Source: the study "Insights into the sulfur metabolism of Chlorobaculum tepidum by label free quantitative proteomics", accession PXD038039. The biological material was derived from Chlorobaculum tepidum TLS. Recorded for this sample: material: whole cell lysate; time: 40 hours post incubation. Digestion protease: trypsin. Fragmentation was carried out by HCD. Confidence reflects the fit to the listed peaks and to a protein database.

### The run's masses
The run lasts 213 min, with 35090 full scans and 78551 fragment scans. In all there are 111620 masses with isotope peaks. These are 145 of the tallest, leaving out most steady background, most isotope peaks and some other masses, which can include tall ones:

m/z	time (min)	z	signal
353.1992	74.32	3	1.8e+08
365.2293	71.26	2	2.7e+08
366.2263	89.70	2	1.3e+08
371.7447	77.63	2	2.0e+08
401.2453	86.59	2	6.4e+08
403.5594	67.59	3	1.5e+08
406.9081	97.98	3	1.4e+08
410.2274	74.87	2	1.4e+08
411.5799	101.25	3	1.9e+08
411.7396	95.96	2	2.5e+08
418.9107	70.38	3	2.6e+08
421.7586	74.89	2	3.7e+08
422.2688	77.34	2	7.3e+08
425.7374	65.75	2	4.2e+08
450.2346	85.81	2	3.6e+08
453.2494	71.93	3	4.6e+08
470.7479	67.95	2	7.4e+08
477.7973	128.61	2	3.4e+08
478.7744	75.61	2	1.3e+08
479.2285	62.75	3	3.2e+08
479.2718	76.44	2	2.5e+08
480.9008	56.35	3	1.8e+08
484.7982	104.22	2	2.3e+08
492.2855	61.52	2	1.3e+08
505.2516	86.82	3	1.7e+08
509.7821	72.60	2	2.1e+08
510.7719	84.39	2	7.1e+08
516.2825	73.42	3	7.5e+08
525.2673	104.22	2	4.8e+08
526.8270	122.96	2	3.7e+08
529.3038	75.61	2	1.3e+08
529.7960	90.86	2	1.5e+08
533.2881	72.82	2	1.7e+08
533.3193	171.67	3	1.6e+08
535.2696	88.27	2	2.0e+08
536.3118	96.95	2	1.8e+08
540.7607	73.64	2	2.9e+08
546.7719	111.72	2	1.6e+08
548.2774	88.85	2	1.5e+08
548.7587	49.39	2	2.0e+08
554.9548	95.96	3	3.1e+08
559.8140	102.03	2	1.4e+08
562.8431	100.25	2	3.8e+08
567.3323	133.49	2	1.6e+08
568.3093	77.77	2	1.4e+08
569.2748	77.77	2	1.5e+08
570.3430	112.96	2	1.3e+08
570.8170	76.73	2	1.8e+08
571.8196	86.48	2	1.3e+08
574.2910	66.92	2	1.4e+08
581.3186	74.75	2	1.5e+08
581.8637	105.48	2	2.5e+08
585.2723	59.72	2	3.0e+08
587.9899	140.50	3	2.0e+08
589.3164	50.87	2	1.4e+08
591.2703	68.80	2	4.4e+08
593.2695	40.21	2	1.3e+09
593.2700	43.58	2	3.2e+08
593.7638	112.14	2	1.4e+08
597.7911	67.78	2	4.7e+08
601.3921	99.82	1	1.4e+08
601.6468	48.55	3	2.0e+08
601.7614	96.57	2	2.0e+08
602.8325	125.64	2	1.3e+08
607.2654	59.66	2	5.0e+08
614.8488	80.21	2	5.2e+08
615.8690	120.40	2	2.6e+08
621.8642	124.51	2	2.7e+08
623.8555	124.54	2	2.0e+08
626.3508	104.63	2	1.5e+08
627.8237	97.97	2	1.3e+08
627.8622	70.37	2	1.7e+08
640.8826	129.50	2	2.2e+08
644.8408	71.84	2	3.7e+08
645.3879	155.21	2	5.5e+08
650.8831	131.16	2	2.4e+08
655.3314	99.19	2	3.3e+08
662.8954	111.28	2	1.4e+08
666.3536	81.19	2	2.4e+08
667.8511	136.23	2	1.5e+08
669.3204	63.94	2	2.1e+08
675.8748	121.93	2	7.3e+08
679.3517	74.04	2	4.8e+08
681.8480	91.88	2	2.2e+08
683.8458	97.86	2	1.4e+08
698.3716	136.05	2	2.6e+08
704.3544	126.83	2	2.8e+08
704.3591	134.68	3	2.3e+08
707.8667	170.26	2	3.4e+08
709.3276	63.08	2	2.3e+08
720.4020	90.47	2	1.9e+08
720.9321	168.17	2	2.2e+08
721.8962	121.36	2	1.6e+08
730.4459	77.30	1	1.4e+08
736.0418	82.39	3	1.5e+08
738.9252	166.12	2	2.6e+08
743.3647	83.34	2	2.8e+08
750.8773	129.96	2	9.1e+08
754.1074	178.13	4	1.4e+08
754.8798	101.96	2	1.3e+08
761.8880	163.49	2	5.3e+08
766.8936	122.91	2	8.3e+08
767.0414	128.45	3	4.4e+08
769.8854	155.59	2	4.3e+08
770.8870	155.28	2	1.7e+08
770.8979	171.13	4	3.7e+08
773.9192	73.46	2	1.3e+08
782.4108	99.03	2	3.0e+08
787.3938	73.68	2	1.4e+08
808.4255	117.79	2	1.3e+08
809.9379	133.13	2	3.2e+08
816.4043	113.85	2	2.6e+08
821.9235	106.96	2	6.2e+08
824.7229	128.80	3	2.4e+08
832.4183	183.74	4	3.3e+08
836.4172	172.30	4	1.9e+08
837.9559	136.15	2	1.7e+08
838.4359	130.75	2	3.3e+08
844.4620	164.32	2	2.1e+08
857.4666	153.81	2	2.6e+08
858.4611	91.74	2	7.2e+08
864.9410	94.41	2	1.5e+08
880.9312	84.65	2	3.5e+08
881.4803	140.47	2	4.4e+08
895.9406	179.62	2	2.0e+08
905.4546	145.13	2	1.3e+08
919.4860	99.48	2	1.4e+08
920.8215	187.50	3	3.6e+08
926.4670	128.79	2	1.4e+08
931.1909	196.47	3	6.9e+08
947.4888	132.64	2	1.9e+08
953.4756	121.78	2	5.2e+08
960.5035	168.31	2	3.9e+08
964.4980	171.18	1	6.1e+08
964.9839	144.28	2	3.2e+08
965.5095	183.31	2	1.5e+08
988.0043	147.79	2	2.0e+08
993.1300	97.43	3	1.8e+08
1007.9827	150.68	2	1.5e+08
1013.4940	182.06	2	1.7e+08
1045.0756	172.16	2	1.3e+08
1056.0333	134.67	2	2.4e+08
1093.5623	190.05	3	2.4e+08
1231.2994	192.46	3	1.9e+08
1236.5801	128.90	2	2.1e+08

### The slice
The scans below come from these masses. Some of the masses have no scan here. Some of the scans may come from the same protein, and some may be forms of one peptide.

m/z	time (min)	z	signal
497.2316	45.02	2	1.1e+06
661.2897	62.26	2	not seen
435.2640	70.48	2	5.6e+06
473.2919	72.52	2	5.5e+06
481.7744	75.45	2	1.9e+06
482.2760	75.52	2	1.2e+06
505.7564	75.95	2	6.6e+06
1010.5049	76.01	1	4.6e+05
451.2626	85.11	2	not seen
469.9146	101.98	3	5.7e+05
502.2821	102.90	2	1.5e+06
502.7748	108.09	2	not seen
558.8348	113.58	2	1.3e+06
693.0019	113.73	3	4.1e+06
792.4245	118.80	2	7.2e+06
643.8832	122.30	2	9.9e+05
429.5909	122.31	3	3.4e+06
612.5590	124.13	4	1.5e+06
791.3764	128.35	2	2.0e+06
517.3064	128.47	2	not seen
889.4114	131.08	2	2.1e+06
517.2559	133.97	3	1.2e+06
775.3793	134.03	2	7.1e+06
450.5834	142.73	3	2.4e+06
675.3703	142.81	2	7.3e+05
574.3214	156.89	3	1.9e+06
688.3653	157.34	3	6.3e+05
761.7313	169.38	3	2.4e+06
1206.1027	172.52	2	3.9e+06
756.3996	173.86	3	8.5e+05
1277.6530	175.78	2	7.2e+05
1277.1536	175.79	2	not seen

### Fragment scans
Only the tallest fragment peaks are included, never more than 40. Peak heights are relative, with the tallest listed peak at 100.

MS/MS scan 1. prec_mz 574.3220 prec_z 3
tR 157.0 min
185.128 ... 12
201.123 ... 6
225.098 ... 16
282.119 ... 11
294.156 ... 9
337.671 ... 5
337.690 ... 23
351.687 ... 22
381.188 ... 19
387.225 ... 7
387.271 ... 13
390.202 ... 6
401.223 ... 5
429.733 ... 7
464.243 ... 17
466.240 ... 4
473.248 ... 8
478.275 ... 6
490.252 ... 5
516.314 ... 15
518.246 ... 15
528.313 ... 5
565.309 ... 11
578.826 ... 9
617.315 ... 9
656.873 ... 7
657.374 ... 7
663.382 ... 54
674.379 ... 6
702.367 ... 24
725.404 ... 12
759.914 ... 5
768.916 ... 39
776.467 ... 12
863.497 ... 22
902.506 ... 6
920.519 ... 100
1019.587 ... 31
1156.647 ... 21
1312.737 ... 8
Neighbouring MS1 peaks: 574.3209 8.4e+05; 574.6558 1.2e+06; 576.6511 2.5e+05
Ranking:
* AISHGVHVGSIFELVR | 0.99
Protein: Tryptophan synthase alpha chain (trpA, Q8KEZ7)
Fragment annotation: {"y_3": 387.271, "y_4": 516.314, "y_5": 663.382, "y_6": 776.467, "y_7": 863.497, "y_8": 920.519, "y_9": 1019.587, "y_10": 1156.647, "y_10^2": 578.826, "y_12": 1312.737, "y_12^2": 656.873, "y_13^2": 725.404, "y_14^2": 768.916, "b_2": 185.128, "b_5": 466.240, "b_6": 565.309, "b_7": 702.367, "b_7^2": 351.687, "b_8^2": 401.223, "b_9^2": 429.733, "b_10^2": 473.248, "y_8-H2O": 902.506, "y_14-H2O^2": 759.914, "b_10-H2O^2": 464.243, "internal IS": 201.123, "internal SH": 225.098, "internal SHG": 282.119, "internal HGV": 294.156, "internal SHGV": 381.188, "internal IFE": 390.202, "y_12^2 13C": 657.374}

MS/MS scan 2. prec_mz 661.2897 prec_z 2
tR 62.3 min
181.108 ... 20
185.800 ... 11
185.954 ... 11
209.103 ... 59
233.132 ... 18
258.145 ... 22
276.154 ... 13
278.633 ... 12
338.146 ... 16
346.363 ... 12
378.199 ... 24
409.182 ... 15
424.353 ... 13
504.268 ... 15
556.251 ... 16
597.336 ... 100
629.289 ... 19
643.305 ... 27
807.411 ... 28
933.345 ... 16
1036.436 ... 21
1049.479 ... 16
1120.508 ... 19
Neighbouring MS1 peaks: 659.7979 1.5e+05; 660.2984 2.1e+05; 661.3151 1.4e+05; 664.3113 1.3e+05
Ranking:
* HAEAFM[Oxidation]DDIEK | 0.99
Protein: Succinate/fumarate oxidoreductase, iron-sulfur protein, putative (CT2041, Q8KAW0)
Fragment annotation: {"y_2": 276.154, "y_4": 504.268, "b_2": 209.103, "b_3": 338.146, "b_4": 409.182, "b_5": 556.251, "b_5^2": 278.633, "b_8": 933.345, "y_2-H2O": 258.145, "y_9-CH4SO": 1049.479, "a_2": 181.108, "precursor-CH4SO^2": 629.289}

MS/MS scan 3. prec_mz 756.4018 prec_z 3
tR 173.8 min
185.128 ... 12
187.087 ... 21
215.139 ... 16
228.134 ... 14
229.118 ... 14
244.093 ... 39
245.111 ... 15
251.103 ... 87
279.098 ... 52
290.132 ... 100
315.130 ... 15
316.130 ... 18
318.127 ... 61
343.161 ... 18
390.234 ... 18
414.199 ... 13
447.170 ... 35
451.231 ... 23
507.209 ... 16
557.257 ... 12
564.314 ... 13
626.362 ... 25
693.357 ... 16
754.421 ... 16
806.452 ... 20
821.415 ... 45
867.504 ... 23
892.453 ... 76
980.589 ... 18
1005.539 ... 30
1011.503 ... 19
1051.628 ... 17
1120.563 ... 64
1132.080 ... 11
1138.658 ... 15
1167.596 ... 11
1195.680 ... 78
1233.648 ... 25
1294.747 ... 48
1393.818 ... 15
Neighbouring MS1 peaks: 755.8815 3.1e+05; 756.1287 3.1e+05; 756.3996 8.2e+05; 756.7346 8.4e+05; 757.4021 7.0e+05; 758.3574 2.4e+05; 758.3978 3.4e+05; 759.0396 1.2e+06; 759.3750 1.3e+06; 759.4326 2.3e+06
Ranking:
* MWELADGAVVGSALLQHVATAK | 0.99
Protein: Tryptophan synthase alpha chain (trpA, Q8KEZ7)
Fragment annotation: {"y_4": 390.234, "y_6": 626.362, "y_7": 754.421, "y_8": 867.504, "y_9": 980.589, "y_10": 1051.628, "y_11": 1138.658, "y_12": 1195.680, "y_13": 1294.747, "y_14": 1393.818, "b_2": 318.127, "b_3": 447.170, "a_2": 290.132, "internal GAV": 228.134, "internal ADG": 244.093, "internal ADGA": 315.130, "internal DGAV": 343.161}
Apparently also in the isolation window: DYLDLAQEIFER [z=2] - b_2 279.098, y_3 451.231, b_4 507.209, y_4 564.314, y_5 693.357, y_6 821.415, y_7 892.453, y_8 1005.539, y_9 1120.563, y_10 1233.648

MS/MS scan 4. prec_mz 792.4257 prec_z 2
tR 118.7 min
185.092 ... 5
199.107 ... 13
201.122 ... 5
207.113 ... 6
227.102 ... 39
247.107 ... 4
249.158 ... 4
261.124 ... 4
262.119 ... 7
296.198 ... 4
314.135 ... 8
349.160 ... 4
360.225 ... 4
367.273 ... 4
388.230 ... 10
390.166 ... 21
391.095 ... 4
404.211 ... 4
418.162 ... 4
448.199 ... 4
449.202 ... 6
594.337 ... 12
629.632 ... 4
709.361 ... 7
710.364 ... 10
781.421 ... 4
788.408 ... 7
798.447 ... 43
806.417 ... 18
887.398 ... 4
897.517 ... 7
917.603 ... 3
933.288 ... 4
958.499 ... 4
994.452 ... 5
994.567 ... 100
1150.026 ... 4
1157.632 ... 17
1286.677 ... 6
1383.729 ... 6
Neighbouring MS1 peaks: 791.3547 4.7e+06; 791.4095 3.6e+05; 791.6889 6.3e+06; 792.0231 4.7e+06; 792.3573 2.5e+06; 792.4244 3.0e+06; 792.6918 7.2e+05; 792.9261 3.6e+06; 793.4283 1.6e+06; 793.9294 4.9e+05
Ranking:
* ISPEYPVPVVDVNR | 0.99
Protein: Carbohydrate kinase, PfkB family (CT1168, Q8KD86)
Fragment annotation: {"y_3": 388.230, "y_7": 798.447, "y_8": 897.517, "y_9": 994.567, "y_10": 1157.632, "y_11": 1286.677, "y_12": 1383.729, "b_2": 201.122, "y_7-NH3": 781.421, "internal SP": 185.092, "internal PE-CO": 199.107, "internal PE": 227.102, "internal YP": 261.124, "internal VPV": 296.198, "internal SPE": 314.135, "internal PEY": 390.166}

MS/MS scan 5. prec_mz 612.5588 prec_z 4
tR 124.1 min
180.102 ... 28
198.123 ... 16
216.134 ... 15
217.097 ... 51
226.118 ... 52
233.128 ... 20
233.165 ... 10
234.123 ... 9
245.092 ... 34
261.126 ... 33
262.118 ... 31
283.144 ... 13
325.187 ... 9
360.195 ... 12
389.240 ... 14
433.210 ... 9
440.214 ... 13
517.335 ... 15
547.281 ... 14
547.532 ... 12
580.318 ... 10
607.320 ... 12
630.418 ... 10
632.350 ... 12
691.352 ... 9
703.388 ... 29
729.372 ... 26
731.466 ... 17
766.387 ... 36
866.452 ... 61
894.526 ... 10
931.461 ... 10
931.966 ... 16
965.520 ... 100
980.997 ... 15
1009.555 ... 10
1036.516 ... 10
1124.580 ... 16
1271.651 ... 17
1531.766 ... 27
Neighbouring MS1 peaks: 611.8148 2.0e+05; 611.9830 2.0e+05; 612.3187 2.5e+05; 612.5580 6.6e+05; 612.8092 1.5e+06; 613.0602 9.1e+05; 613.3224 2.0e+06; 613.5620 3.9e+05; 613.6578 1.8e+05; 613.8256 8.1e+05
Ranking:
* FNPQVDSKPYFDDYTIKLEK | 0.99
Protein: Succinate/fumarate oxidoreductase, iron-sulfur protein, putative (CT2041, Q8KAW0)
Fragment annotation: {"y_3": 389.240, "y_4": 517.335, "y_5": 630.418, "y_6": 731.466, "y_7": 894.526, "y_8": 1009.555, "y_9": 1124.580, "y_10": 1271.651, "y_12": 1531.766, "y_12^2": 766.387, "y_15^2": 931.461, "y_16^2": 980.997, "y_18^3": 729.372, "y_18^4": 547.281, "b_2": 262.118, "y_17-NH3^2": 1036.516, "b_2-NH3": 245.092, "a_2": 234.123, "internal PQV": 325.187, "internal PQVD": 440.214, "y_18^4 13C": 547.532, "y_15^2 13C": 931.966}
Apparently also in the isolation window: IM[Oxidation]VYAVNPFR [z=2] - b_2 261.126, b_3 360.195, y_5 632.350, y_6 703.388, y_7 866.452, y_8 965.520

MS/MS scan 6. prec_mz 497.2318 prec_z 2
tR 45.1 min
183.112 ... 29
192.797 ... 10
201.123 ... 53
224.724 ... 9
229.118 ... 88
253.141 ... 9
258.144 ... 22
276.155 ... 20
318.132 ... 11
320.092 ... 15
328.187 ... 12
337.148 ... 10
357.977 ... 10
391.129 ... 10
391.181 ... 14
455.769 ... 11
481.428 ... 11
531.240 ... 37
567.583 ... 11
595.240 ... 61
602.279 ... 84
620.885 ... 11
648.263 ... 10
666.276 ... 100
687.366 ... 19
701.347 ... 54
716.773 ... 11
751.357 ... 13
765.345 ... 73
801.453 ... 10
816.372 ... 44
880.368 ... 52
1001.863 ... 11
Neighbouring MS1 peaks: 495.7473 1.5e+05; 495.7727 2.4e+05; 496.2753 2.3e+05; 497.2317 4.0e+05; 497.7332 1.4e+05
Ranking:
* LDVAGM[Oxidation]DEK | 0.99
Protein: Tryptophan synthase alpha chain (trpA, Q8KEZ7)
Fragment annotation: {"y_2": 276.155, "y_3": 391.181, "y_5": 595.240, "y_6": 666.276, "y_7": 765.345, "y_8": 880.368, "b_2": 229.118, "b_3": 328.187, "y_2-H2O": 258.144, "y_5-CH4SO": 531.240, "y_6-CH4SO": 602.279, "y_6-H2O": 648.263, "y_7-CH4SO": 701.347, "y_8-CH4SO": 816.372, "a_2": 201.123, "internal GM[Oxidation]D": 320.092, "internal AGM[Oxidation]D": 391.129}

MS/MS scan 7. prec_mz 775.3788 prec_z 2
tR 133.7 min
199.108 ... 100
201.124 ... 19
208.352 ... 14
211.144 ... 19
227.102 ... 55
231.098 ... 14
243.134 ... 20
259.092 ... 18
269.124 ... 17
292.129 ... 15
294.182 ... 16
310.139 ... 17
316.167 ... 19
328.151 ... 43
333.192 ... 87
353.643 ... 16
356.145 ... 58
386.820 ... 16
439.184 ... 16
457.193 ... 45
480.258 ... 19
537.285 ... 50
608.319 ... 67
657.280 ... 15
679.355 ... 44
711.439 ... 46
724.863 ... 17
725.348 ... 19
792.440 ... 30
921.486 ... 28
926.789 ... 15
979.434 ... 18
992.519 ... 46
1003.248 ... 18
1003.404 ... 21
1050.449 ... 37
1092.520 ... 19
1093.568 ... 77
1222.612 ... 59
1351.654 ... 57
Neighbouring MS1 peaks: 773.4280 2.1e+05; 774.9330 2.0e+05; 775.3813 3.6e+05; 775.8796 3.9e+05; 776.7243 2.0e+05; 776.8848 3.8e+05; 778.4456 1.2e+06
Ranking:
* TPEETAELAAGFWK | 0.99
Protein: Tryptophan synthase alpha chain (trpA, Q8KEZ7)
Fragment annotation: {"y_2": 333.192, "y_3": 480.258, "y_4": 537.285, "y_5": 608.319, "y_6": 679.355, "y_7": 792.440, "y_8": 921.486, "y_9": 992.519, "y_10": 1093.568, "y_11": 1222.612, "y_12": 1351.654, "y_13^2": 724.863, "b_2": 199.108, "b_3": 328.151, "b_4": 457.193, "y_2-NH3": 316.167, "b_3-H2O": 310.139, "b_4-H2O": 439.184, "internal PE": 227.102, "internal ET": 231.098, "internal EL": 243.134, "internal EE": 259.092, "internal PEE": 356.145}

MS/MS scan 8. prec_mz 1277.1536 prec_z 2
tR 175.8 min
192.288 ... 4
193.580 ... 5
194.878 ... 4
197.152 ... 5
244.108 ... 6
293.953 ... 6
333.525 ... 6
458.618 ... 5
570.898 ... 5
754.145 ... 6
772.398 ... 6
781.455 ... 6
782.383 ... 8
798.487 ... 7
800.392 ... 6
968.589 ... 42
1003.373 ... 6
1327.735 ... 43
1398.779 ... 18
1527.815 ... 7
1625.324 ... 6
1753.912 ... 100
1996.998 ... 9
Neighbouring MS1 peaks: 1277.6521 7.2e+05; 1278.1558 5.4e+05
Ranking:
* LGDGTLGWPEEAPFDGIIVTAAAPR | 0.90
Protein: Protein-L-isoaspartate O-methyltransferase (pcm, Q8KFW8)
Fragment annotation: {"y_8": 798.487, "y_10": 968.589, "y_13": 1327.735, "y_14": 1398.779, "y_15": 1527.815, "y_17": 1753.912, "y_19": 1996.998, "b_8": 800.392, "y_8-NH3": 781.455, "b_8-H2O": 782.383, "a_8": 772.398, "internal GW": 244.108}

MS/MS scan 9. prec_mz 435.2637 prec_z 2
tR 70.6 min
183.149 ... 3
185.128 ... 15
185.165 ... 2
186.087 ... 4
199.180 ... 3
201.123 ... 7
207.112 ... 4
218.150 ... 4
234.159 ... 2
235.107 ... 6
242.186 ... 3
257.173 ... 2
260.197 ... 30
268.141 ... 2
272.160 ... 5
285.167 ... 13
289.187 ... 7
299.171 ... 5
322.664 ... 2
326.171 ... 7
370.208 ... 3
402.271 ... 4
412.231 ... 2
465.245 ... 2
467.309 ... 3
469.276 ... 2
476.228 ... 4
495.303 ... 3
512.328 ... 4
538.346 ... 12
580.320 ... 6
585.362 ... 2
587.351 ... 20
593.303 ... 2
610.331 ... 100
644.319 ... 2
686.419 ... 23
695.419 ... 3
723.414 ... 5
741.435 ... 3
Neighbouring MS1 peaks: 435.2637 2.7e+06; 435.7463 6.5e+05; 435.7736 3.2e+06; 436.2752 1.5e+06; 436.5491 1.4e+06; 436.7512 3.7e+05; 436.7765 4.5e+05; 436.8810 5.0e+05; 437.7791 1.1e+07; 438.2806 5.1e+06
Ranking: not identified
Part of the spectrum fits: ALVGQIAAK [z=2] - b_2 185.128, y_2 218.150, y_3 289.187, y_4 402.271, b_5 469.276, y_6 587.351, y_7 686.419

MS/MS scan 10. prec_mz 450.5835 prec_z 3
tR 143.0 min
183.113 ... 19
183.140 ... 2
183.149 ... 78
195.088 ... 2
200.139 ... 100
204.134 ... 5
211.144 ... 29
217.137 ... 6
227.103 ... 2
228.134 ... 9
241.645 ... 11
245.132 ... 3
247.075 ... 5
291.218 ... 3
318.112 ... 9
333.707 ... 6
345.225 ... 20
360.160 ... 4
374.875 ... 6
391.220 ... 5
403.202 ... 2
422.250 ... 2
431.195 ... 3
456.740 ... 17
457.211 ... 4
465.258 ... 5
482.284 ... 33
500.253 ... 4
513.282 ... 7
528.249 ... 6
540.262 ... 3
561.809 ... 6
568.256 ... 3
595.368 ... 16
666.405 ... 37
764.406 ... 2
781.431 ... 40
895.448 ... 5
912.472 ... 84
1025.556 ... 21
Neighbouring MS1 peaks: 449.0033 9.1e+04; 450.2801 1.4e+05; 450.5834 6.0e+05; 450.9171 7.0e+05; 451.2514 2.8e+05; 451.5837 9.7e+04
Ranking:
* NIPIMDAIHGLR | 0.99
Protein: Succinate/fumarate oxidoreductase, iron-sulfur protein, putative (CT2041, Q8KAW0)
Fragment annotation: {"y_3": 345.225, "y_4": 482.284, "y_4^2": 241.645, "y_5": 595.368, "y_6": 666.405, "y_6^2": 333.707, "y_7": 781.431, "y_7^2": 391.220, "y_8": 912.472, "y_8^2": 456.740, "y_9": 1025.556, "y_9^2": 513.282, "y_10^2": 561.809, "y_10^3": 374.875, "b_2": 228.134, "y_4-NH3": 465.258, "y_7-NH3": 764.406, "y_8-NH3": 895.448, "a_2": 200.139, "internal IP-CO": 183.149, "internal HG": 195.088, "internal IP": 211.144, "internal IM-CO": 217.137, "internal IM": 245.132, "internal MD": 247.075, "internal MDA": 318.112, "internal IMD": 360.160, "internal IMDA": 431.195, "internal PIMD": 457.211, "internal PIMDA": 528.249}

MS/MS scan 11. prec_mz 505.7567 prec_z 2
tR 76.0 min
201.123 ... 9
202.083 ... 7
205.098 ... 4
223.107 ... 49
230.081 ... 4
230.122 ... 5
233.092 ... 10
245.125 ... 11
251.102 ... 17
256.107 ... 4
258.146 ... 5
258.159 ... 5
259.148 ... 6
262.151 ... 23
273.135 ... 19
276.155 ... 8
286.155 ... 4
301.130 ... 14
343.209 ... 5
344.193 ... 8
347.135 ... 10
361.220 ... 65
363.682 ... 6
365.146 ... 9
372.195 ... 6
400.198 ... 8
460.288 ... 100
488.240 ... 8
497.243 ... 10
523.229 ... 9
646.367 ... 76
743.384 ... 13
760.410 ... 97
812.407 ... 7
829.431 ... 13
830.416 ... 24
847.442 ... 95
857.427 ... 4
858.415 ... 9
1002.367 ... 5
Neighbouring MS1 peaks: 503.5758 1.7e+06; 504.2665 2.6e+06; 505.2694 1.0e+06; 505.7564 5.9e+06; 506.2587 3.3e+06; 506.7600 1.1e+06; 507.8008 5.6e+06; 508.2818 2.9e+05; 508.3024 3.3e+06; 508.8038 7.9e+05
Ranking:
* YSNWVVSR | 0.99
Protein: Succinate/fumarate oxidoreductase, iron-sulfur protein, putative (CT2041, Q8KAW0)
Fragment annotation: {"y_2": 262.151, "y_3": 361.220, "y_4": 460.288, "y_5": 646.367, "y_6": 760.410, "y_7": 847.442, "b_2": 251.102, "b_3": 365.146, "y_2-NH3": 245.125, "y_3-H2O": 343.209, "y_3-NH3": 344.193, "y_6-NH3": 743.384, "y_6-NH3^2": 372.195, "y_7-H2O": 829.431, "y_7-NH3": 830.416, "b_2-H2O": 233.092, "b_3-H2O": 347.135, "a_2": 223.107, "precursor-NH3^2": 497.243, "internal SN": 202.083, "internal WV-CO": 258.159, "internal NW-CO": 273.135, "internal WV": 286.155, "internal NW": 301.130, "internal NWV": 400.198}

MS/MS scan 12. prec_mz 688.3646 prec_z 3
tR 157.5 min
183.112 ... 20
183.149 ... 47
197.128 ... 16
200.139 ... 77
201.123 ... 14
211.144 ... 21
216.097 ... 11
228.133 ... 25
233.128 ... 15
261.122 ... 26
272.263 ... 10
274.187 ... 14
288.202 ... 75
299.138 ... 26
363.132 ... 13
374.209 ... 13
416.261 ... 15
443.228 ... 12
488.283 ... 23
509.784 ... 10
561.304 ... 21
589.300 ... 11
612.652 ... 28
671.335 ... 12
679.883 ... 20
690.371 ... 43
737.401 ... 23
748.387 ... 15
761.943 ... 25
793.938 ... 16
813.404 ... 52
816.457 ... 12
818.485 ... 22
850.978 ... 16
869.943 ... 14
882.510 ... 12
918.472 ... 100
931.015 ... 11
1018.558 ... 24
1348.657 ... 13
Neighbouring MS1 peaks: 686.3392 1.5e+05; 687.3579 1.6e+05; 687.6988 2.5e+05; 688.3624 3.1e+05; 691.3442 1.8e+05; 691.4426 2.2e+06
Against scan 10, this peptide measures about 713.34 Da heavier. Recurring here: that scan's b_2. Moved by the same mass, divided by the ion's charge: scan 10's y_6^2 to 690.371 (y_12^2 here), y_8^2 to 813.404 (y_14^2 here), y_9^2 to 869.943 (y_15^2 here), y_10^2 to 918.472 (y_16^2 here), y_10^3 to 612.652 (y_16^3 here).
Ranking:
* NIPIMDAIHGLREDAIER | 0.90
Protein: Succinate/fumarate oxidoreductase, iron-sulfur protein, putative (CT2041, Q8KAW0)
Fragment annotation: {"y_4": 488.283, "y_12^2": 690.371, "y_14^2": 813.404, "y_15^2": 869.943, "y_16^2": 918.472, "y_16^3": 612.652, "b_2": 228.133, "y_10-H2O^2": 589.300, "a_2": 200.139}

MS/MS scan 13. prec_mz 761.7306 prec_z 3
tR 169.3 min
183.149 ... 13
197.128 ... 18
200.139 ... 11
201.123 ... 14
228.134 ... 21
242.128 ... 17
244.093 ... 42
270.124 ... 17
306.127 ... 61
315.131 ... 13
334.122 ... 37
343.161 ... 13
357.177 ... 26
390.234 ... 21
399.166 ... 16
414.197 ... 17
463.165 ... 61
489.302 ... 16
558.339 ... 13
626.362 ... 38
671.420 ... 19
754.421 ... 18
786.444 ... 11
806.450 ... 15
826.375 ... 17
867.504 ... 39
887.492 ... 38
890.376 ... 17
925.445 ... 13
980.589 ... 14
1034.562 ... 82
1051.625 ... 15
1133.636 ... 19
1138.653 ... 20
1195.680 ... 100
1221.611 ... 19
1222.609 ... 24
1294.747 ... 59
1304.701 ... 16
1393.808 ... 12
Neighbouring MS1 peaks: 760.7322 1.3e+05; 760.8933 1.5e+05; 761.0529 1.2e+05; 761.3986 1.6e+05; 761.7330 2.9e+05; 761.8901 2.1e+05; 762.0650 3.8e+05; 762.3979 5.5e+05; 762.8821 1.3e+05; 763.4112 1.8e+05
Against scan 3, this peptide measures about 15.99 Da heavier. Recurring here: scan 3's y_7, y_8, y_9, y_10, y_11, y_12, y_13 and y_14. Shifted by that mass: scan 3's b_2 to 334.122, b_3 to 463.165.
Ranking:
* M[Oxidation]WELADGAVVGSALLQHVATAK | 0.99
Protein: Tryptophan synthase alpha chain (trpA, Q8KEZ7)
Fragment annotation: {"y_4": 390.234, "y_5": 489.302, "y_6": 626.362, "y_7": 754.421, "y_8": 867.504, "y_9": 980.589, "y_10": 1051.625, "y_11": 1138.653, "y_12": 1195.680, "y_13": 1294.747, "y_14": 1393.808, "b_2": 334.122, "b_3": 463.165, "b_8": 890.376, "y_2-H2O": 200.139, "y_2-NH3": 201.123, "b_2-CH4SO": 270.124, "b_3-CH4SO": 399.166, "b_8-CH4SO": 826.375, "b_9-CH4SO": 925.445, "a_2": 306.127, "internal GAV": 228.134, "internal ADG": 244.093, "internal ADGA": 315.131, "internal DGAV": 343.161, "internal LADG": 357.177}
Apparently also in the isolation window: MSGGGVFTDILAAAGR [z=2] - y_6 558.339, y_7 671.420, y_8 786.444, y_9 887.492, y_10 1034.562, y_11 1133.636, y_14 1304.701

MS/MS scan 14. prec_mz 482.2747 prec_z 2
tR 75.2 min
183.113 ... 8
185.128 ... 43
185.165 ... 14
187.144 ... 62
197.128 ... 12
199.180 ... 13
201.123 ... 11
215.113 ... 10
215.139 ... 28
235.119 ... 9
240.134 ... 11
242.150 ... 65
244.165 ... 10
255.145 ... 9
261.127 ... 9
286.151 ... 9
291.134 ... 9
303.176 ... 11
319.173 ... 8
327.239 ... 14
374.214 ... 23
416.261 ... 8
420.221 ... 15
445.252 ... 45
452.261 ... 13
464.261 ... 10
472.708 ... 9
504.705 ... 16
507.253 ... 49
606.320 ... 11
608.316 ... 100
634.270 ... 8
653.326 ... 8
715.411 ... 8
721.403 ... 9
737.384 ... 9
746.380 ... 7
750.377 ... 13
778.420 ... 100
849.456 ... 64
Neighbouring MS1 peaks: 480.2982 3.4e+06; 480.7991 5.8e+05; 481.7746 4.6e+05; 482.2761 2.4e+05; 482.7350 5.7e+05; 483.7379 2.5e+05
Ranking:
* IAGLYAAAGR selected as M+1 | 0.99
Protein: Protein-L-isoaspartate O-methyltransferase (pcm, Q8KFW8)
Fragment annotation: {"y_3": 303.176, "y_4": 374.214, "y_5": 445.252, "y_6": 608.316, "y_7": 721.403, "y_8": 778.420, "y_9": 849.456, "b_2": 185.128, "b_3": 242.150, "y_2-NH3": 215.113, "y_3-NH3": 286.151}

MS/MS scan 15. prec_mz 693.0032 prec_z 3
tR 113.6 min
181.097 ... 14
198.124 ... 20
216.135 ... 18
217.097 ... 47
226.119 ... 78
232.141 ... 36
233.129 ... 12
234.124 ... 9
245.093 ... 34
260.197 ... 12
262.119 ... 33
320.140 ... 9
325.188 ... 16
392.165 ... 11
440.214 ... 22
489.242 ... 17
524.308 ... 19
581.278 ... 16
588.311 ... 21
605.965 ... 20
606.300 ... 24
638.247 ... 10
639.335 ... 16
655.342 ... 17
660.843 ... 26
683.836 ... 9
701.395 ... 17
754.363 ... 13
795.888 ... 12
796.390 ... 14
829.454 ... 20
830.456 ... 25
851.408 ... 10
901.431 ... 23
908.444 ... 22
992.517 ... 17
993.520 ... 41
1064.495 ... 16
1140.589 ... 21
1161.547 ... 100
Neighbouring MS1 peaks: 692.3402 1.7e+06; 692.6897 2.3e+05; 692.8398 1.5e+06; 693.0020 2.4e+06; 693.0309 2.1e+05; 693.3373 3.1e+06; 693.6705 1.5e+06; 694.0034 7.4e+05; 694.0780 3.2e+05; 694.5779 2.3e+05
Against scan 5, the neutral mass is about 370.22 Da lighter. The peaks in common include scan 5's b_2. Moved by the same mass: that scan's y_5 to 260.197 (y_2 here), y_7 to 524.308 (y_4 here), y_8 to 639.335 (y_5 here), y_9 to 754.363 (y_6 here), y_10 to 901.431 (y_7 here).
Ranking:
* FNPQVDSKPYFDDYTIK | 0.99
Protein: Succinate/fumarate oxidoreductase, iron-sulfur protein, putative (CT2041, Q8KAW0)
Fragment annotation: {"y_2": 260.197, "y_4": 524.308, "y_5": 639.335, "y_6": 754.363, "y_7": 901.431, "y_8": 1064.495, "y_9": 1161.547, "y_9^2": 581.278, "y_13^2": 795.888, "y_15^2": 908.444, "y_15^3": 605.965, "b_2": 262.119, "y_14-NH3^2": 851.408, "b_2-NH3": 245.093, "a_2": 234.124, "internal PQV": 325.188, "internal PQVD": 440.214, "internal PYFDD": 638.247, "internal PQVDSK": 655.342, "y_15^3 13C": 606.300, "y_13^2 13C": 796.390}
Apparently also in the isolation window: M[Oxidation]PFYQIVAADGR [z=2] - y_2 232.141, b_3 392.165, y_5 489.242, y_6 588.311, y_7 701.395, y_8 829.454, y_9 992.517

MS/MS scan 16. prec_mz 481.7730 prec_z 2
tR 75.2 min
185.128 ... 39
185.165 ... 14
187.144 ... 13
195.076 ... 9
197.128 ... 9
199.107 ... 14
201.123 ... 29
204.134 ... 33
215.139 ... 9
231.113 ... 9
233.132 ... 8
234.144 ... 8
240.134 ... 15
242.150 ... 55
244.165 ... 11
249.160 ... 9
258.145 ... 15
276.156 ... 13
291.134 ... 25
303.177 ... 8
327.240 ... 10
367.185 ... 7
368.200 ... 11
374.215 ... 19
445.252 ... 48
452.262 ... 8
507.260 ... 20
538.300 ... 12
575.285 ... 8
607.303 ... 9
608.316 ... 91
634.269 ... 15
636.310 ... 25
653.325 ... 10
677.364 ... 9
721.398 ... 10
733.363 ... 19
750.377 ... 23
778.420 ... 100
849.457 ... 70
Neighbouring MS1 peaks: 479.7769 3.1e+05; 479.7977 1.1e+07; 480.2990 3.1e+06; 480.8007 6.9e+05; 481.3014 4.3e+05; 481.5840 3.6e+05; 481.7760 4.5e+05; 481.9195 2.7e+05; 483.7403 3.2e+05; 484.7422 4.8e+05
Ranking:
* IAGLYAAAGR | 0.99
Protein: Protein-L-isoaspartate O-methyltransferase (pcm, Q8KFW8)
Fragment annotation: {"y_3": 303.177, "y_4": 374.215, "y_5": 445.252, "y_6": 608.316, "y_7": 721.398, "y_8": 778.420, "y_9": 849.457, "b_2": 185.128, "b_3": 242.150}

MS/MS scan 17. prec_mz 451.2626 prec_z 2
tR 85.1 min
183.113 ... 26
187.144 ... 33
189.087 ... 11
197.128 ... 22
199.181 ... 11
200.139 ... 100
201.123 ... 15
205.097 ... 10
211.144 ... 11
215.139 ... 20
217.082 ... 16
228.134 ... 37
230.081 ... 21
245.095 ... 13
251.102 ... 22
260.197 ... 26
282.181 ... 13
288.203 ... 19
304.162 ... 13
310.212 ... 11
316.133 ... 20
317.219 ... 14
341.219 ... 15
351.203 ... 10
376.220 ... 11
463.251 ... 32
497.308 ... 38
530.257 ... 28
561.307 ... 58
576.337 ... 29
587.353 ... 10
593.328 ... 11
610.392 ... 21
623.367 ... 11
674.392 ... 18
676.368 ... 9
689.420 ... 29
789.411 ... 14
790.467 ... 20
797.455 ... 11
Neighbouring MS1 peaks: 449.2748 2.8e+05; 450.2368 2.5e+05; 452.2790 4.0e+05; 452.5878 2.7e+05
Ranking:
* NLLPM[Oxidation]AVK | 0.90
Protein: Succinate/fumarate oxidoreductase, iron-sulfur protein, putative (CT2041, Q8KAW0)
Fragment annotation: {"y_3": 317.219, "y_5": 561.307, "y_6": 674.392, "b_2": 228.134, "b_3": 341.219, "y_5-CH4SO": 497.308, "y_6-CH4SO": 610.392, "a_2": 200.139, "internal PM[Oxidation]A": 316.133}

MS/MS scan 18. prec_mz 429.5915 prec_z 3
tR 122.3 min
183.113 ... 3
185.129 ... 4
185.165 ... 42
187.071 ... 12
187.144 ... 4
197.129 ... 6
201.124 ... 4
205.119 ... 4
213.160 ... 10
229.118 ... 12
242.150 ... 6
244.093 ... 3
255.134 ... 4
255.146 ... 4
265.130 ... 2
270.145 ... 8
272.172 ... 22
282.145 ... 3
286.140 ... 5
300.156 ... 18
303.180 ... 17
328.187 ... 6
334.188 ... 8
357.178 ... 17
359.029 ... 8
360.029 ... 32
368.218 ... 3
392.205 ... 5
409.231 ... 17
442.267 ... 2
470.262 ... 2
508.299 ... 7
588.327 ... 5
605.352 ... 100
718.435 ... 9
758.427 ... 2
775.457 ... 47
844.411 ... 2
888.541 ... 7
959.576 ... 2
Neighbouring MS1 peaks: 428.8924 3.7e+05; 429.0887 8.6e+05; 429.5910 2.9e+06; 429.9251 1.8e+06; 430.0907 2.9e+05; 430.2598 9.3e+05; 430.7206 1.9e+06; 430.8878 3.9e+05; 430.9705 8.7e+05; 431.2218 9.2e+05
Ranking:
* VLDALGLPVHPR | 0.99
Protein: Protein-L-isoaspartate O-methyltransferase (pcm, Q8KFW8)
Fragment annotation: {"y_2": 272.172, "y_3": 409.231, "y_3^2": 205.119, "y_4": 508.299, "y_5": 605.352, "y_5^2": 303.180, "y_6": 718.435, "y_7": 775.457, "y_8": 888.541, "y_9": 959.576, "b_2": 213.160, "b_3": 328.187, "y_2-NH3": 255.146, "y_3-NH3": 392.205, "y_5-NH3": 588.327, "y_7-NH3": 758.427, "a_2": 185.165, "internal AL": 185.129, "internal DA": 187.071, "internal PV": 197.129, "internal LD-CO": 201.124, "internal LD": 229.118, "internal ALG": 242.150, "internal LDA": 300.156, "internal PVH": 334.188, "internal DALG": 357.178}

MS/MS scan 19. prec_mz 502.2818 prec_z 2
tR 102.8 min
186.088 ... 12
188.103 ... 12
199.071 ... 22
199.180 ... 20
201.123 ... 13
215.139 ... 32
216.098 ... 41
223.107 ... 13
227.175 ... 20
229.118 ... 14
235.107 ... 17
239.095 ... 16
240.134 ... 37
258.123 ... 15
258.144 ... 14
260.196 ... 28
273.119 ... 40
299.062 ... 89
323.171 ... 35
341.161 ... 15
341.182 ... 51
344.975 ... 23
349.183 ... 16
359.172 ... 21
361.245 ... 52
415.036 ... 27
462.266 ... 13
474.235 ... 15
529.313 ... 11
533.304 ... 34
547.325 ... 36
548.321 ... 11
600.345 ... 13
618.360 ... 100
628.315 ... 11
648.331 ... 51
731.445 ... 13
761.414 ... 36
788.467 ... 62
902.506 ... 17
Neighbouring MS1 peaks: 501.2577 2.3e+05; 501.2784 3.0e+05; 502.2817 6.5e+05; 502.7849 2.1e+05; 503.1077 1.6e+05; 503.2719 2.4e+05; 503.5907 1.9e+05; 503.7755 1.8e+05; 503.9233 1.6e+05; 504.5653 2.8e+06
Ranking:
* TNGIAWTLK | 0.99
Protein: Succinate/fumarate oxidoreductase, iron-sulfur protein, putative (CT2041, Q8KAW0)
Fragment annotation: {"y_2": 260.196, "y_3": 361.245, "y_4": 547.325, "y_5": 618.360, "y_6": 731.445, "y_7": 788.467, "y_8": 902.506, "b_2": 216.098, "b_3": 273.119, "y_4-H2O": 529.313, "y_5-H2O": 600.345, "b_2-NH3": 199.071, "a_2": 188.103, "internal AWT-H2O": 341.161, "internal AWT": 359.172}
Apparently also in the isolation window: ELLDALSSR [z=2] - y_3 349.183, y_4 462.266, y_5 533.304, y_6 648.331, y_7 761.414

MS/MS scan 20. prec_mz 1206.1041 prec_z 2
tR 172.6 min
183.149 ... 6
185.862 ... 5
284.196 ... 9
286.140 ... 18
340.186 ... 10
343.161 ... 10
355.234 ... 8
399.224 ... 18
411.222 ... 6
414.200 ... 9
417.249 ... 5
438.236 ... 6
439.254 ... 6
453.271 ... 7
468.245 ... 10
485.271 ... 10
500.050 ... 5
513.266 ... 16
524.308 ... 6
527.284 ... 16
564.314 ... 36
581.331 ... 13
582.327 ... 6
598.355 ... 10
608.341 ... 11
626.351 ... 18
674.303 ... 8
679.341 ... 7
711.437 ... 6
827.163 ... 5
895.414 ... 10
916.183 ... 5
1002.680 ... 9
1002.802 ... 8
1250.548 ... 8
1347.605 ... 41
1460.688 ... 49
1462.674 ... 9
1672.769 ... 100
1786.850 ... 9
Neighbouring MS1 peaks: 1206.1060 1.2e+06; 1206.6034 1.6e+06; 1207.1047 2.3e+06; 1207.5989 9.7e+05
Ranking:
* AGVDGLLIPDLPPEESEDFLER | 0.99
Protein: Tryptophan synthase alpha chain (trpA, Q8KEZ7)
Fragment annotation: {"y_3": 417.249, "y_4": 564.314, "y_5": 679.341, "y_7": 895.414, "y_10": 1250.548, "y_11": 1347.605, "y_11^2": 674.303, "y_12": 1460.688, "y_14": 1672.769, "b_4": 343.161, "b_6": 513.266, "b_7": 626.351, "b_7-H2O": 608.341, "a_6": 485.271, "a_7": 598.355, "internal GLL": 284.196, "internal DGL": 286.140, "internal DGLL": 399.224, "internal LIPD": 439.254}

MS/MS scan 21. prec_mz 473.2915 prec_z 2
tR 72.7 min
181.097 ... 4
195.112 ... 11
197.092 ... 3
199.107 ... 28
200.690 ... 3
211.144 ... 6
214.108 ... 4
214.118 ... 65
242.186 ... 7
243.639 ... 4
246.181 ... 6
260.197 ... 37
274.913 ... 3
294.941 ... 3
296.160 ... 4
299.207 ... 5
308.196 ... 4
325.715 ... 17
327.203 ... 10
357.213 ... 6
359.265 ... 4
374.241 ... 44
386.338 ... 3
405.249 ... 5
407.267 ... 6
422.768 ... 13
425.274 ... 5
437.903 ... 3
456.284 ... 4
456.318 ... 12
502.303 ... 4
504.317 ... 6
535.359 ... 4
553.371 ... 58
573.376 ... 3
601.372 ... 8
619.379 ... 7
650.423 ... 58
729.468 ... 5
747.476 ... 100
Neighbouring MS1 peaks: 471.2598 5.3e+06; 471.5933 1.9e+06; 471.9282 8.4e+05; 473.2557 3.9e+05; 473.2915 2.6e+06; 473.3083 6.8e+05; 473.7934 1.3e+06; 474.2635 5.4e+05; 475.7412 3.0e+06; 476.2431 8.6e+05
Ranking:
* TPPPPPLVK | 0.99
Protein: Succinate/fumarate oxidoreductase, iron-sulfur protein, putative (CT2041, Q8KAW0)
Fragment annotation: {"y_2": 246.181, "y_3": 359.265, "y_4": 456.318, "y_5": 553.371, "y_6": 650.423, "y_6^2": 325.715, "y_7": 747.476, "y_7^2": 374.241, "y_8^2": 422.768, "b_2": 199.107, "b_3": 296.160, "b_2-H2O": 181.097, "internal PP": 195.112, "internal PL": 211.144, "internal PPL": 308.196, "internal PPPL": 405.249, "internal PPLV": 407.267, "internal PPPPL": 502.303, "internal PPPLV": 504.317, "internal PPPPLV": 601.372}

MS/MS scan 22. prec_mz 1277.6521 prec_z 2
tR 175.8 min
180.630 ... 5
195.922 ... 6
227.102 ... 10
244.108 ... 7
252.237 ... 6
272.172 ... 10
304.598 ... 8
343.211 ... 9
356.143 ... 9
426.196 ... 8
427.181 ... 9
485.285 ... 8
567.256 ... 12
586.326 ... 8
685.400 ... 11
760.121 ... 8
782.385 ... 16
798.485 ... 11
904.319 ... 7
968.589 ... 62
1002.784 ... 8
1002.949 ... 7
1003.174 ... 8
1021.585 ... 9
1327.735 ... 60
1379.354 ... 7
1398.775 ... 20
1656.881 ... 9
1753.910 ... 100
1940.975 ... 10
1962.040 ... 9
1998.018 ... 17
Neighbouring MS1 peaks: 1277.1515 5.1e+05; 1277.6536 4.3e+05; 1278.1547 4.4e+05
Ranking:
* LGDGTLGWPEEAPFDGIIVTAAAPR selected as M+1 | 0.90
Protein: Protein-L-isoaspartate O-methyltransferase (pcm, Q8KFW8)
Fragment annotation: {"y_2": 272.172, "y_3": 343.211, "y_5": 485.285, "y_6": 586.326, "y_7": 685.400, "y_8": 798.485, "y_10": 968.589, "y_13": 1327.735, "y_14": 1398.775, "y_16": 1656.881, "y_17": 1753.910, "b_5-H2O": 426.196, "b_8-H2O": 782.385, "internal PE": 227.102, "internal GW": 244.108, "internal PEE": 356.143, "internal PEEA": 427.181}

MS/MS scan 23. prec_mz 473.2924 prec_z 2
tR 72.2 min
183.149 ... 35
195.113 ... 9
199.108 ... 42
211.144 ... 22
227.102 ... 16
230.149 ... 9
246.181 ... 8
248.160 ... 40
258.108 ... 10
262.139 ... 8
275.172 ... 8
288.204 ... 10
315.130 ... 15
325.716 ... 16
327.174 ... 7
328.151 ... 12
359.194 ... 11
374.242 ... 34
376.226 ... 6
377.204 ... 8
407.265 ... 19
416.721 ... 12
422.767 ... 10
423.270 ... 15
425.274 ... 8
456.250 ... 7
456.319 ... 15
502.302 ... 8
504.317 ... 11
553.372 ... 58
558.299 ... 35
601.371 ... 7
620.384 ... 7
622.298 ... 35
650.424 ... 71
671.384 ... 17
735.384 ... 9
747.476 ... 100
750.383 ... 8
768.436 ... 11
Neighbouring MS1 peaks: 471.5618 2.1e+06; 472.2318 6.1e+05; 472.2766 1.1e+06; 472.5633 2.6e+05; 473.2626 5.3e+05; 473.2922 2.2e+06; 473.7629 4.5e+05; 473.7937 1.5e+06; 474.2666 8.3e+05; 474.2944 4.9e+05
Same precursor as scan 21. Recurring here: scan 21's y_2, y_4, y_5, y_6, y_6^2, y_7, y_7^2 and y_8^2.
Ranking:
* TPPPPPLVK | 0.99
Protein: Succinate/fumarate oxidoreductase, iron-sulfur protein, putative (CT2041, Q8KAW0)
Fragment annotation: {"y_2": 246.181, "y_4": 456.319, "y_5": 553.372, "y_6": 650.424, "y_6^2": 325.716, "y_7": 747.476, "y_7^2": 374.242, "y_8^2": 422.767, "b_2": 199.108, "internal PL-CO": 183.149, "internal PP": 195.113, "internal PL": 211.144, "internal PPLV": 407.265, "internal PPPPL": 502.302, "internal PPPLV": 504.317, "internal PPPPLV": 601.371}

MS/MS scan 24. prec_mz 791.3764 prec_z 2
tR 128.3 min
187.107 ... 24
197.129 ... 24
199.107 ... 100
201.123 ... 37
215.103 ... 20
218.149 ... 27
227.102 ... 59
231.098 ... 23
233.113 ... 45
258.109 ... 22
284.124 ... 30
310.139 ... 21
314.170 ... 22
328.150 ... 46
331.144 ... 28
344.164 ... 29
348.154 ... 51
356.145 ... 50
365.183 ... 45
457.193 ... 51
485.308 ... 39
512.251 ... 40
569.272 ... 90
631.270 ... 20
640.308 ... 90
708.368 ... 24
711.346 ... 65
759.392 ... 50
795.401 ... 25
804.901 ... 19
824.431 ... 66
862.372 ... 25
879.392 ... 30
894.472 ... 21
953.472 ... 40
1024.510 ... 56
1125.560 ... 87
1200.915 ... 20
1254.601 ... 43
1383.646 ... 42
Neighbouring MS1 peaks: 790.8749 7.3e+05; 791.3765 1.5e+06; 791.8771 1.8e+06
Against scan 7, this peptide measures about 32.00 Da heavier. The peaks in common include that scan's b_2, b_3 and b_4. Moved by the same mass: that scan's y_2 to 365.183, y_3 to 512.251, y_4 to 569.272, y_5 to 640.308, y_6 to 711.346.
Ranking:
* TPEETAELAAGFW[Dioxidation]K | 0.90
Protein: Tryptophan synthase alpha chain (trpA, Q8KEZ7)
Fragment annotation: {"y_2": 365.183, "y_3": 512.251, "y_4": 569.272, "y_5": 640.308, "y_6": 711.346, "y_7": 824.431, "y_8": 953.472, "y_9": 1024.510, "y_10": 1125.560, "y_11": 1254.601, "y_12": 1383.646, "b_2": 199.107, "b_3": 328.150, "b_4": 457.193, "y_2-NH3": 348.154, "b_3-H2O": 310.139, "internal PE": 227.102, "internal ET": 231.098, "internal AEL": 314.170, "internal PEE": 356.145}

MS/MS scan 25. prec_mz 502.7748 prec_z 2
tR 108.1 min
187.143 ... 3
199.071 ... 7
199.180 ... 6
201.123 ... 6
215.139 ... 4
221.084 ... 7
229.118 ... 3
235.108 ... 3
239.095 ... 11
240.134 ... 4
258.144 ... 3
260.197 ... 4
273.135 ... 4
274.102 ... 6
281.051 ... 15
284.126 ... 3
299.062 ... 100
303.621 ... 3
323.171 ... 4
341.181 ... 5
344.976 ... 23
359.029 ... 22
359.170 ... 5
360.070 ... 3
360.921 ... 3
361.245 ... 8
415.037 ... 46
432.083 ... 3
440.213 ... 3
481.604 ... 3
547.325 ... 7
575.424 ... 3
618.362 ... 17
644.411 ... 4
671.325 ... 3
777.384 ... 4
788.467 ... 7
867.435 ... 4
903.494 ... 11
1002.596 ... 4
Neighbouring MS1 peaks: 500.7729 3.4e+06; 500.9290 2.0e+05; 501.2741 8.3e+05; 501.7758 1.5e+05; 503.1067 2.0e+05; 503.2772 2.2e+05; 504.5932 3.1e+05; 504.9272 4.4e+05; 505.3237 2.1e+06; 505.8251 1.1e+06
Relative to scan 19, this peptide measures about 0.99 Da heavier. The peaks in common include that scan's y_2, y_3, y_4, y_5 and y_7. Shifted by that mass: that scan's b_3 to 274.102, y_8 to 903.494.
Ranking:
* TN[Deamidated]GIAWTLK | 0.99
Protein: Succinate/fumarate oxidoreductase, iron-sulfur protein, putative (CT2041, Q8KAW0)
Fragment annotation: {"y_2": 260.197, "y_3": 361.245, "y_4": 547.325, "y_5": 618.362, "y_7": 788.467, "y_8": 903.494, "b_3": 274.102, "b_2-H2O": 199.071, "b_5-H2O": 440.213}

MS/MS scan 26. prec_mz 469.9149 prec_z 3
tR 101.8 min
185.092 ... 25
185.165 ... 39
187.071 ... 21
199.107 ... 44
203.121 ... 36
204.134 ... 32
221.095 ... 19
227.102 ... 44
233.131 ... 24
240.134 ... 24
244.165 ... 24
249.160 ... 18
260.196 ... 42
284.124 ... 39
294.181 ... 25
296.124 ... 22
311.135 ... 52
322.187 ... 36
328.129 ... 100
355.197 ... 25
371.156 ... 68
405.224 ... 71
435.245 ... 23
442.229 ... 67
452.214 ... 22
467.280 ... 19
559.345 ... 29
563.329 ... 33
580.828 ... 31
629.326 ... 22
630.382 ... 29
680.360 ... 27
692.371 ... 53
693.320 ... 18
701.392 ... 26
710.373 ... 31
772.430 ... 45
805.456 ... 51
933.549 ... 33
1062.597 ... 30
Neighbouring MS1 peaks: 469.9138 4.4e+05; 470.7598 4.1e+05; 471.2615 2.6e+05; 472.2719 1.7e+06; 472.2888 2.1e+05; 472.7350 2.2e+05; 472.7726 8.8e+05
Ranking:
* M[Oxidation]TPEKIEQIFR | 0.99
Protein: Carbohydrate kinase, PfkB family (CT1168, Q8KD86)
Fragment annotation: {"y_2": 322.187, "y_4": 563.329, "y_5": 692.371, "y_6": 805.456, "y_7": 933.549, "y_7^2": 467.280, "y_8": 1062.597, "b_2-CH4SO": 185.092, "b_3-H2O": 328.129, "a_2": 221.095, "internal PEK": 355.197}

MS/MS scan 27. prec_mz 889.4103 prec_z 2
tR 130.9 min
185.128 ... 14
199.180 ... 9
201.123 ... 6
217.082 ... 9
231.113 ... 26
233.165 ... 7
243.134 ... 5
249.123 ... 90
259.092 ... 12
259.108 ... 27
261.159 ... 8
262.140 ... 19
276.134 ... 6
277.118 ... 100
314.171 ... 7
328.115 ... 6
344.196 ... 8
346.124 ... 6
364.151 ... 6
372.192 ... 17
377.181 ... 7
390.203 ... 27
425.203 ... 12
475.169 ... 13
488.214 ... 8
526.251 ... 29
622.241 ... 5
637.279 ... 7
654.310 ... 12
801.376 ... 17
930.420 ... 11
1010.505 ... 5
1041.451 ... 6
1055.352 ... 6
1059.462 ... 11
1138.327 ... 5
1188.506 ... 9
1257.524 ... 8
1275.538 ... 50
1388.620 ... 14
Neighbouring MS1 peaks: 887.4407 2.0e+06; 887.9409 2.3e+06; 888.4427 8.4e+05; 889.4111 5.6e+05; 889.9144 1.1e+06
Ranking:
* EFLISEEEFQTYDK | 0.99
Protein: Succinate/fumarate oxidoreductase, iron-sulfur protein, putative (CT2041, Q8KAW0)
Fragment annotation: {"y_2": 262.140, "y_3": 425.203, "y_4": 526.251, "y_5": 654.310, "y_6": 801.376, "y_7": 930.420, "y_8": 1059.462, "y_9": 1188.506, "y_10": 1275.538, "y_11": 1388.620, "b_2": 277.118, "b_3": 390.203, "y_5-NH3": 637.279, "y_8-H2O": 1041.451, "y_10-H2O": 1257.524, "b_2-H2O": 259.108, "b_3-H2O": 372.192, "a_2": 249.123, "internal IS": 201.123, "internal SE": 217.082, "internal FL-CO": 233.165, "internal EE": 259.092, "internal FL": 261.159, "internal FQ": 276.134, "internal SEE-H2O": 328.115, "internal SEE": 346.124, "internal FQT": 377.181, "internal SEEE": 475.169}

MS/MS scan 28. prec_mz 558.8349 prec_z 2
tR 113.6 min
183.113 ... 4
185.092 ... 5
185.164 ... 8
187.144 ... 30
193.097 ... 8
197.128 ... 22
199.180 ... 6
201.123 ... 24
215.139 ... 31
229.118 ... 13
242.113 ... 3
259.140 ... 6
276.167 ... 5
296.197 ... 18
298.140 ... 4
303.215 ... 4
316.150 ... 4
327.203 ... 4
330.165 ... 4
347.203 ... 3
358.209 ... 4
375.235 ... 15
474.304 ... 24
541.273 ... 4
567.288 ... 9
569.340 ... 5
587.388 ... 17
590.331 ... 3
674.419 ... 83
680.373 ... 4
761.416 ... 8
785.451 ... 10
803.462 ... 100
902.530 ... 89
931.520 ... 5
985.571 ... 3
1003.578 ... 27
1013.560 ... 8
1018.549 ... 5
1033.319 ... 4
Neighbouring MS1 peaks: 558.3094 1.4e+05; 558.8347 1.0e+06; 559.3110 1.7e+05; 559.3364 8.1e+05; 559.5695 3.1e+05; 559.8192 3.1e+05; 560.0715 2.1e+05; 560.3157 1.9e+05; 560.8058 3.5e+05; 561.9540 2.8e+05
Ranking:
* LTVESLVVTR | 0.99
Protein: Carbohydrate kinase, PfkB family (CT1168, Q8KD86)
Fragment annotation: {"y_2": 276.167, "y_3": 375.235, "y_4": 474.304, "y_5": 587.388, "y_6": 674.419, "y_7": 803.462, "y_8": 902.530, "y_9": 1003.578, "b_2": 215.139, "y_2-NH3": 259.140, "y_3-NH3": 358.209, "y_7-H2O": 785.451, "y_9-H2O": 985.571, "b_2-H2O": 197.128, "b_3-H2O": 296.197, "a_2": 187.144, "internal TV-H2O": 183.113, "internal TV": 201.123, "internal VE": 229.118, "internal VES-H2O": 298.140, "internal VES": 316.150, "internal TVE": 330.165}

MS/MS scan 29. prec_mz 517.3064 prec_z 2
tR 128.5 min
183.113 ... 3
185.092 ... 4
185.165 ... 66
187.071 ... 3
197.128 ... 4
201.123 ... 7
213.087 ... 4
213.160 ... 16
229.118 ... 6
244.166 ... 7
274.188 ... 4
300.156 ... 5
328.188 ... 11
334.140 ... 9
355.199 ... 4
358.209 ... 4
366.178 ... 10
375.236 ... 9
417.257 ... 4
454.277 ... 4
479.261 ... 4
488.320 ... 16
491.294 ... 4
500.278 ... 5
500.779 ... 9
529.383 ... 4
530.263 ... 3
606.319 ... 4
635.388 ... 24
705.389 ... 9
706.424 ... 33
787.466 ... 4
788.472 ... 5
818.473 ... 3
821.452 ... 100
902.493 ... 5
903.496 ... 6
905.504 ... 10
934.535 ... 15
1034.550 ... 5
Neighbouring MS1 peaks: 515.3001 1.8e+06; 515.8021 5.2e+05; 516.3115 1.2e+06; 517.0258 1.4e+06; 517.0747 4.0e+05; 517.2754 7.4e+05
Ranking:
* VLDAFLTVR | 0.99
Protein: Protein-L-isoaspartate O-methyltransferase (pcm, Q8KFW8)
Fragment annotation: {"y_2": 274.188, "y_3": 375.236, "y_4": 488.320, "y_5": 635.388, "y_6": 706.424, "y_7": 821.452, "y_8": 934.535, "b_2": 213.160, "b_3": 328.188, "y_3-NH3": 358.209, "a_2": 185.165, "internal TV-H2O": 183.113, "internal DA": 187.071, "internal TV": 201.123, "internal LDA": 300.156, "internal DAF": 334.140}
Apparently also in the isolation window: IDHIIEMNVPDEEIIKR [z=4] - b_2 229.118, b_3 366.178, b_4 479.261, y_4 529.383, y_6 787.466, y_7 902.493

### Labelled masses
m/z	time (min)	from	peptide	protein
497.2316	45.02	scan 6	LDVAGM[Oxidation]DEK	trpA
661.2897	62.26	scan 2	HAEAFM[Oxidation]DDIEK	Succinate/fumarate oxidoreductase, iron-sulfur protein, putative (Q8KAW0)
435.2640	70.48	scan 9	not assigned	-
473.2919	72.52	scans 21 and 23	TPPPPPLVK	Succinate/fumarate oxidoreductase, iron-sulfur protein, putative (Q8KAW0)
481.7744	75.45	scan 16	IAGLYAAAGR	pcm
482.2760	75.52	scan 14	IAGLYAAAGR selected as M+1	pcm
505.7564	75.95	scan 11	YSNWVVSR	Succinate/fumarate oxidoreductase, iron-sulfur protein, putative (Q8KAW0)
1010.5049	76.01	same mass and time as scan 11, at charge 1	YSNWVVSR	Succinate/fumarate oxidoreductase, iron-sulfur protein, putative (Q8KAW0)
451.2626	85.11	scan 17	NLLPM[Oxidation]AVK	Succinate/fumarate oxidoreductase, iron-sulfur protein, putative (Q8KAW0)
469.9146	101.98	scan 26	M[Oxidation]TPEKIEQIFR	Carbohydrate kinase, PfkB family (Q8KD86)
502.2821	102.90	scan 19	TNGIAWTLK	Succinate/fumarate oxidoreductase, iron-sulfur protein, putative (Q8KAW0)
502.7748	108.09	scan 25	TN[Deamidated]GIAWTLK	Succinate/fumarate oxidoreductase, iron-sulfur protein, putative (Q8KAW0)
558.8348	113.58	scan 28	LTVESLVVTR	Carbohydrate kinase, PfkB family (Q8KD86)
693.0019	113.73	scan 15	FNPQVDSKPYFDDYTIK	Succinate/fumarate oxidoreductase, iron-sulfur protein, putative (Q8KAW0)
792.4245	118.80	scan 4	ISPEYPVPVVDVNR	Carbohydrate kinase, PfkB family (Q8KD86)
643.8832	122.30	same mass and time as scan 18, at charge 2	VLDALGLPVHPR	pcm
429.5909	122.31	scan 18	VLDALGLPVHPR	pcm
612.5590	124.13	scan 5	FNPQVDSKPYFDDYTIKLEK	Succinate/fumarate oxidoreductase, iron-sulfur protein, putative (Q8KAW0)
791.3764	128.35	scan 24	TPEETAELAAGFW[Dioxidation]K	trpA
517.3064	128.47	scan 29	VLDAFLTVR	pcm
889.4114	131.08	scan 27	EFLISEEEFQTYDK	Succinate/fumarate oxidoreductase, iron-sulfur protein, putative (Q8KAW0)
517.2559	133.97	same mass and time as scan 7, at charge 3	TPEETAELAAGFWK	trpA
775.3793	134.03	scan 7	TPEETAELAAGFWK	trpA
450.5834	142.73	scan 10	NIPIMDAIHGLR	Succinate/fumarate oxidoreductase, iron-sulfur protein, putative (Q8KAW0)
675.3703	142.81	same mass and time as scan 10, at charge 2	NIPIMDAIHGLR	Succinate/fumarate oxidoreductase, iron-sulfur protein, putative (Q8KAW0)
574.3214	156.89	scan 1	AISHGVHVGSIFELVR	trpA
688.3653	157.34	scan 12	NIPIMDAIHGLREDAIER	Succinate/fumarate oxidoreductase, iron-sulfur protein, putative (Q8KAW0)
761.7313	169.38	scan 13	M[Oxidation]WELADGAVVGSALLQHVATAK	trpA
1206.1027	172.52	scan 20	AGVDGLLIPDLPPEESEDFLER	trpA
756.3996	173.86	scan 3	MWELADGAVVGSALLQHVATAK	trpA
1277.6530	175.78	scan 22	LGDGTLGWPEEAPFDGIIVTAAAPR selected as M+1	pcm
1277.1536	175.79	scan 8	LGDGTLGWPEEAPFDGIIVTAAAPR	pcm

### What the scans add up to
- Scans 1, 3, 6, 7, 13, 20 and 24: 5 peptides of Tryptophan synthase alpha chain (trpA, Q8KEZ7). These scans cover residues 69-84, 123-144, 190-198 and 229-264 of its 267 residues.
- Scans 2, 5, 10, 11, 12, 15, 17, 19, 21, 23, 25 and 27: 10 peptides of Succinate/fumarate oxidoreductase, iron-sulfur protein, putative (CT2041, Q8KAW0). These scans cover residues 22-41, 131-138, 148-161, 234-251, 262-272, 285-301 and 308-316 of its 345 residues.
- Scans 4, 26 and 28: 3 peptides of Carbohydrate kinase, PfkB family (CT1168, Q8KD86). These scans cover residues 1-11, 37-50 and 235-244 of its 327 residues.
- Scans 8, 14, 16, 18, 22 and 29: 4 peptides of Protein-L-isoaspartate O-methyltransferase (pcm, Q8KFW8). These scans cover residues 22-30 and 106-152 of its 213 residues.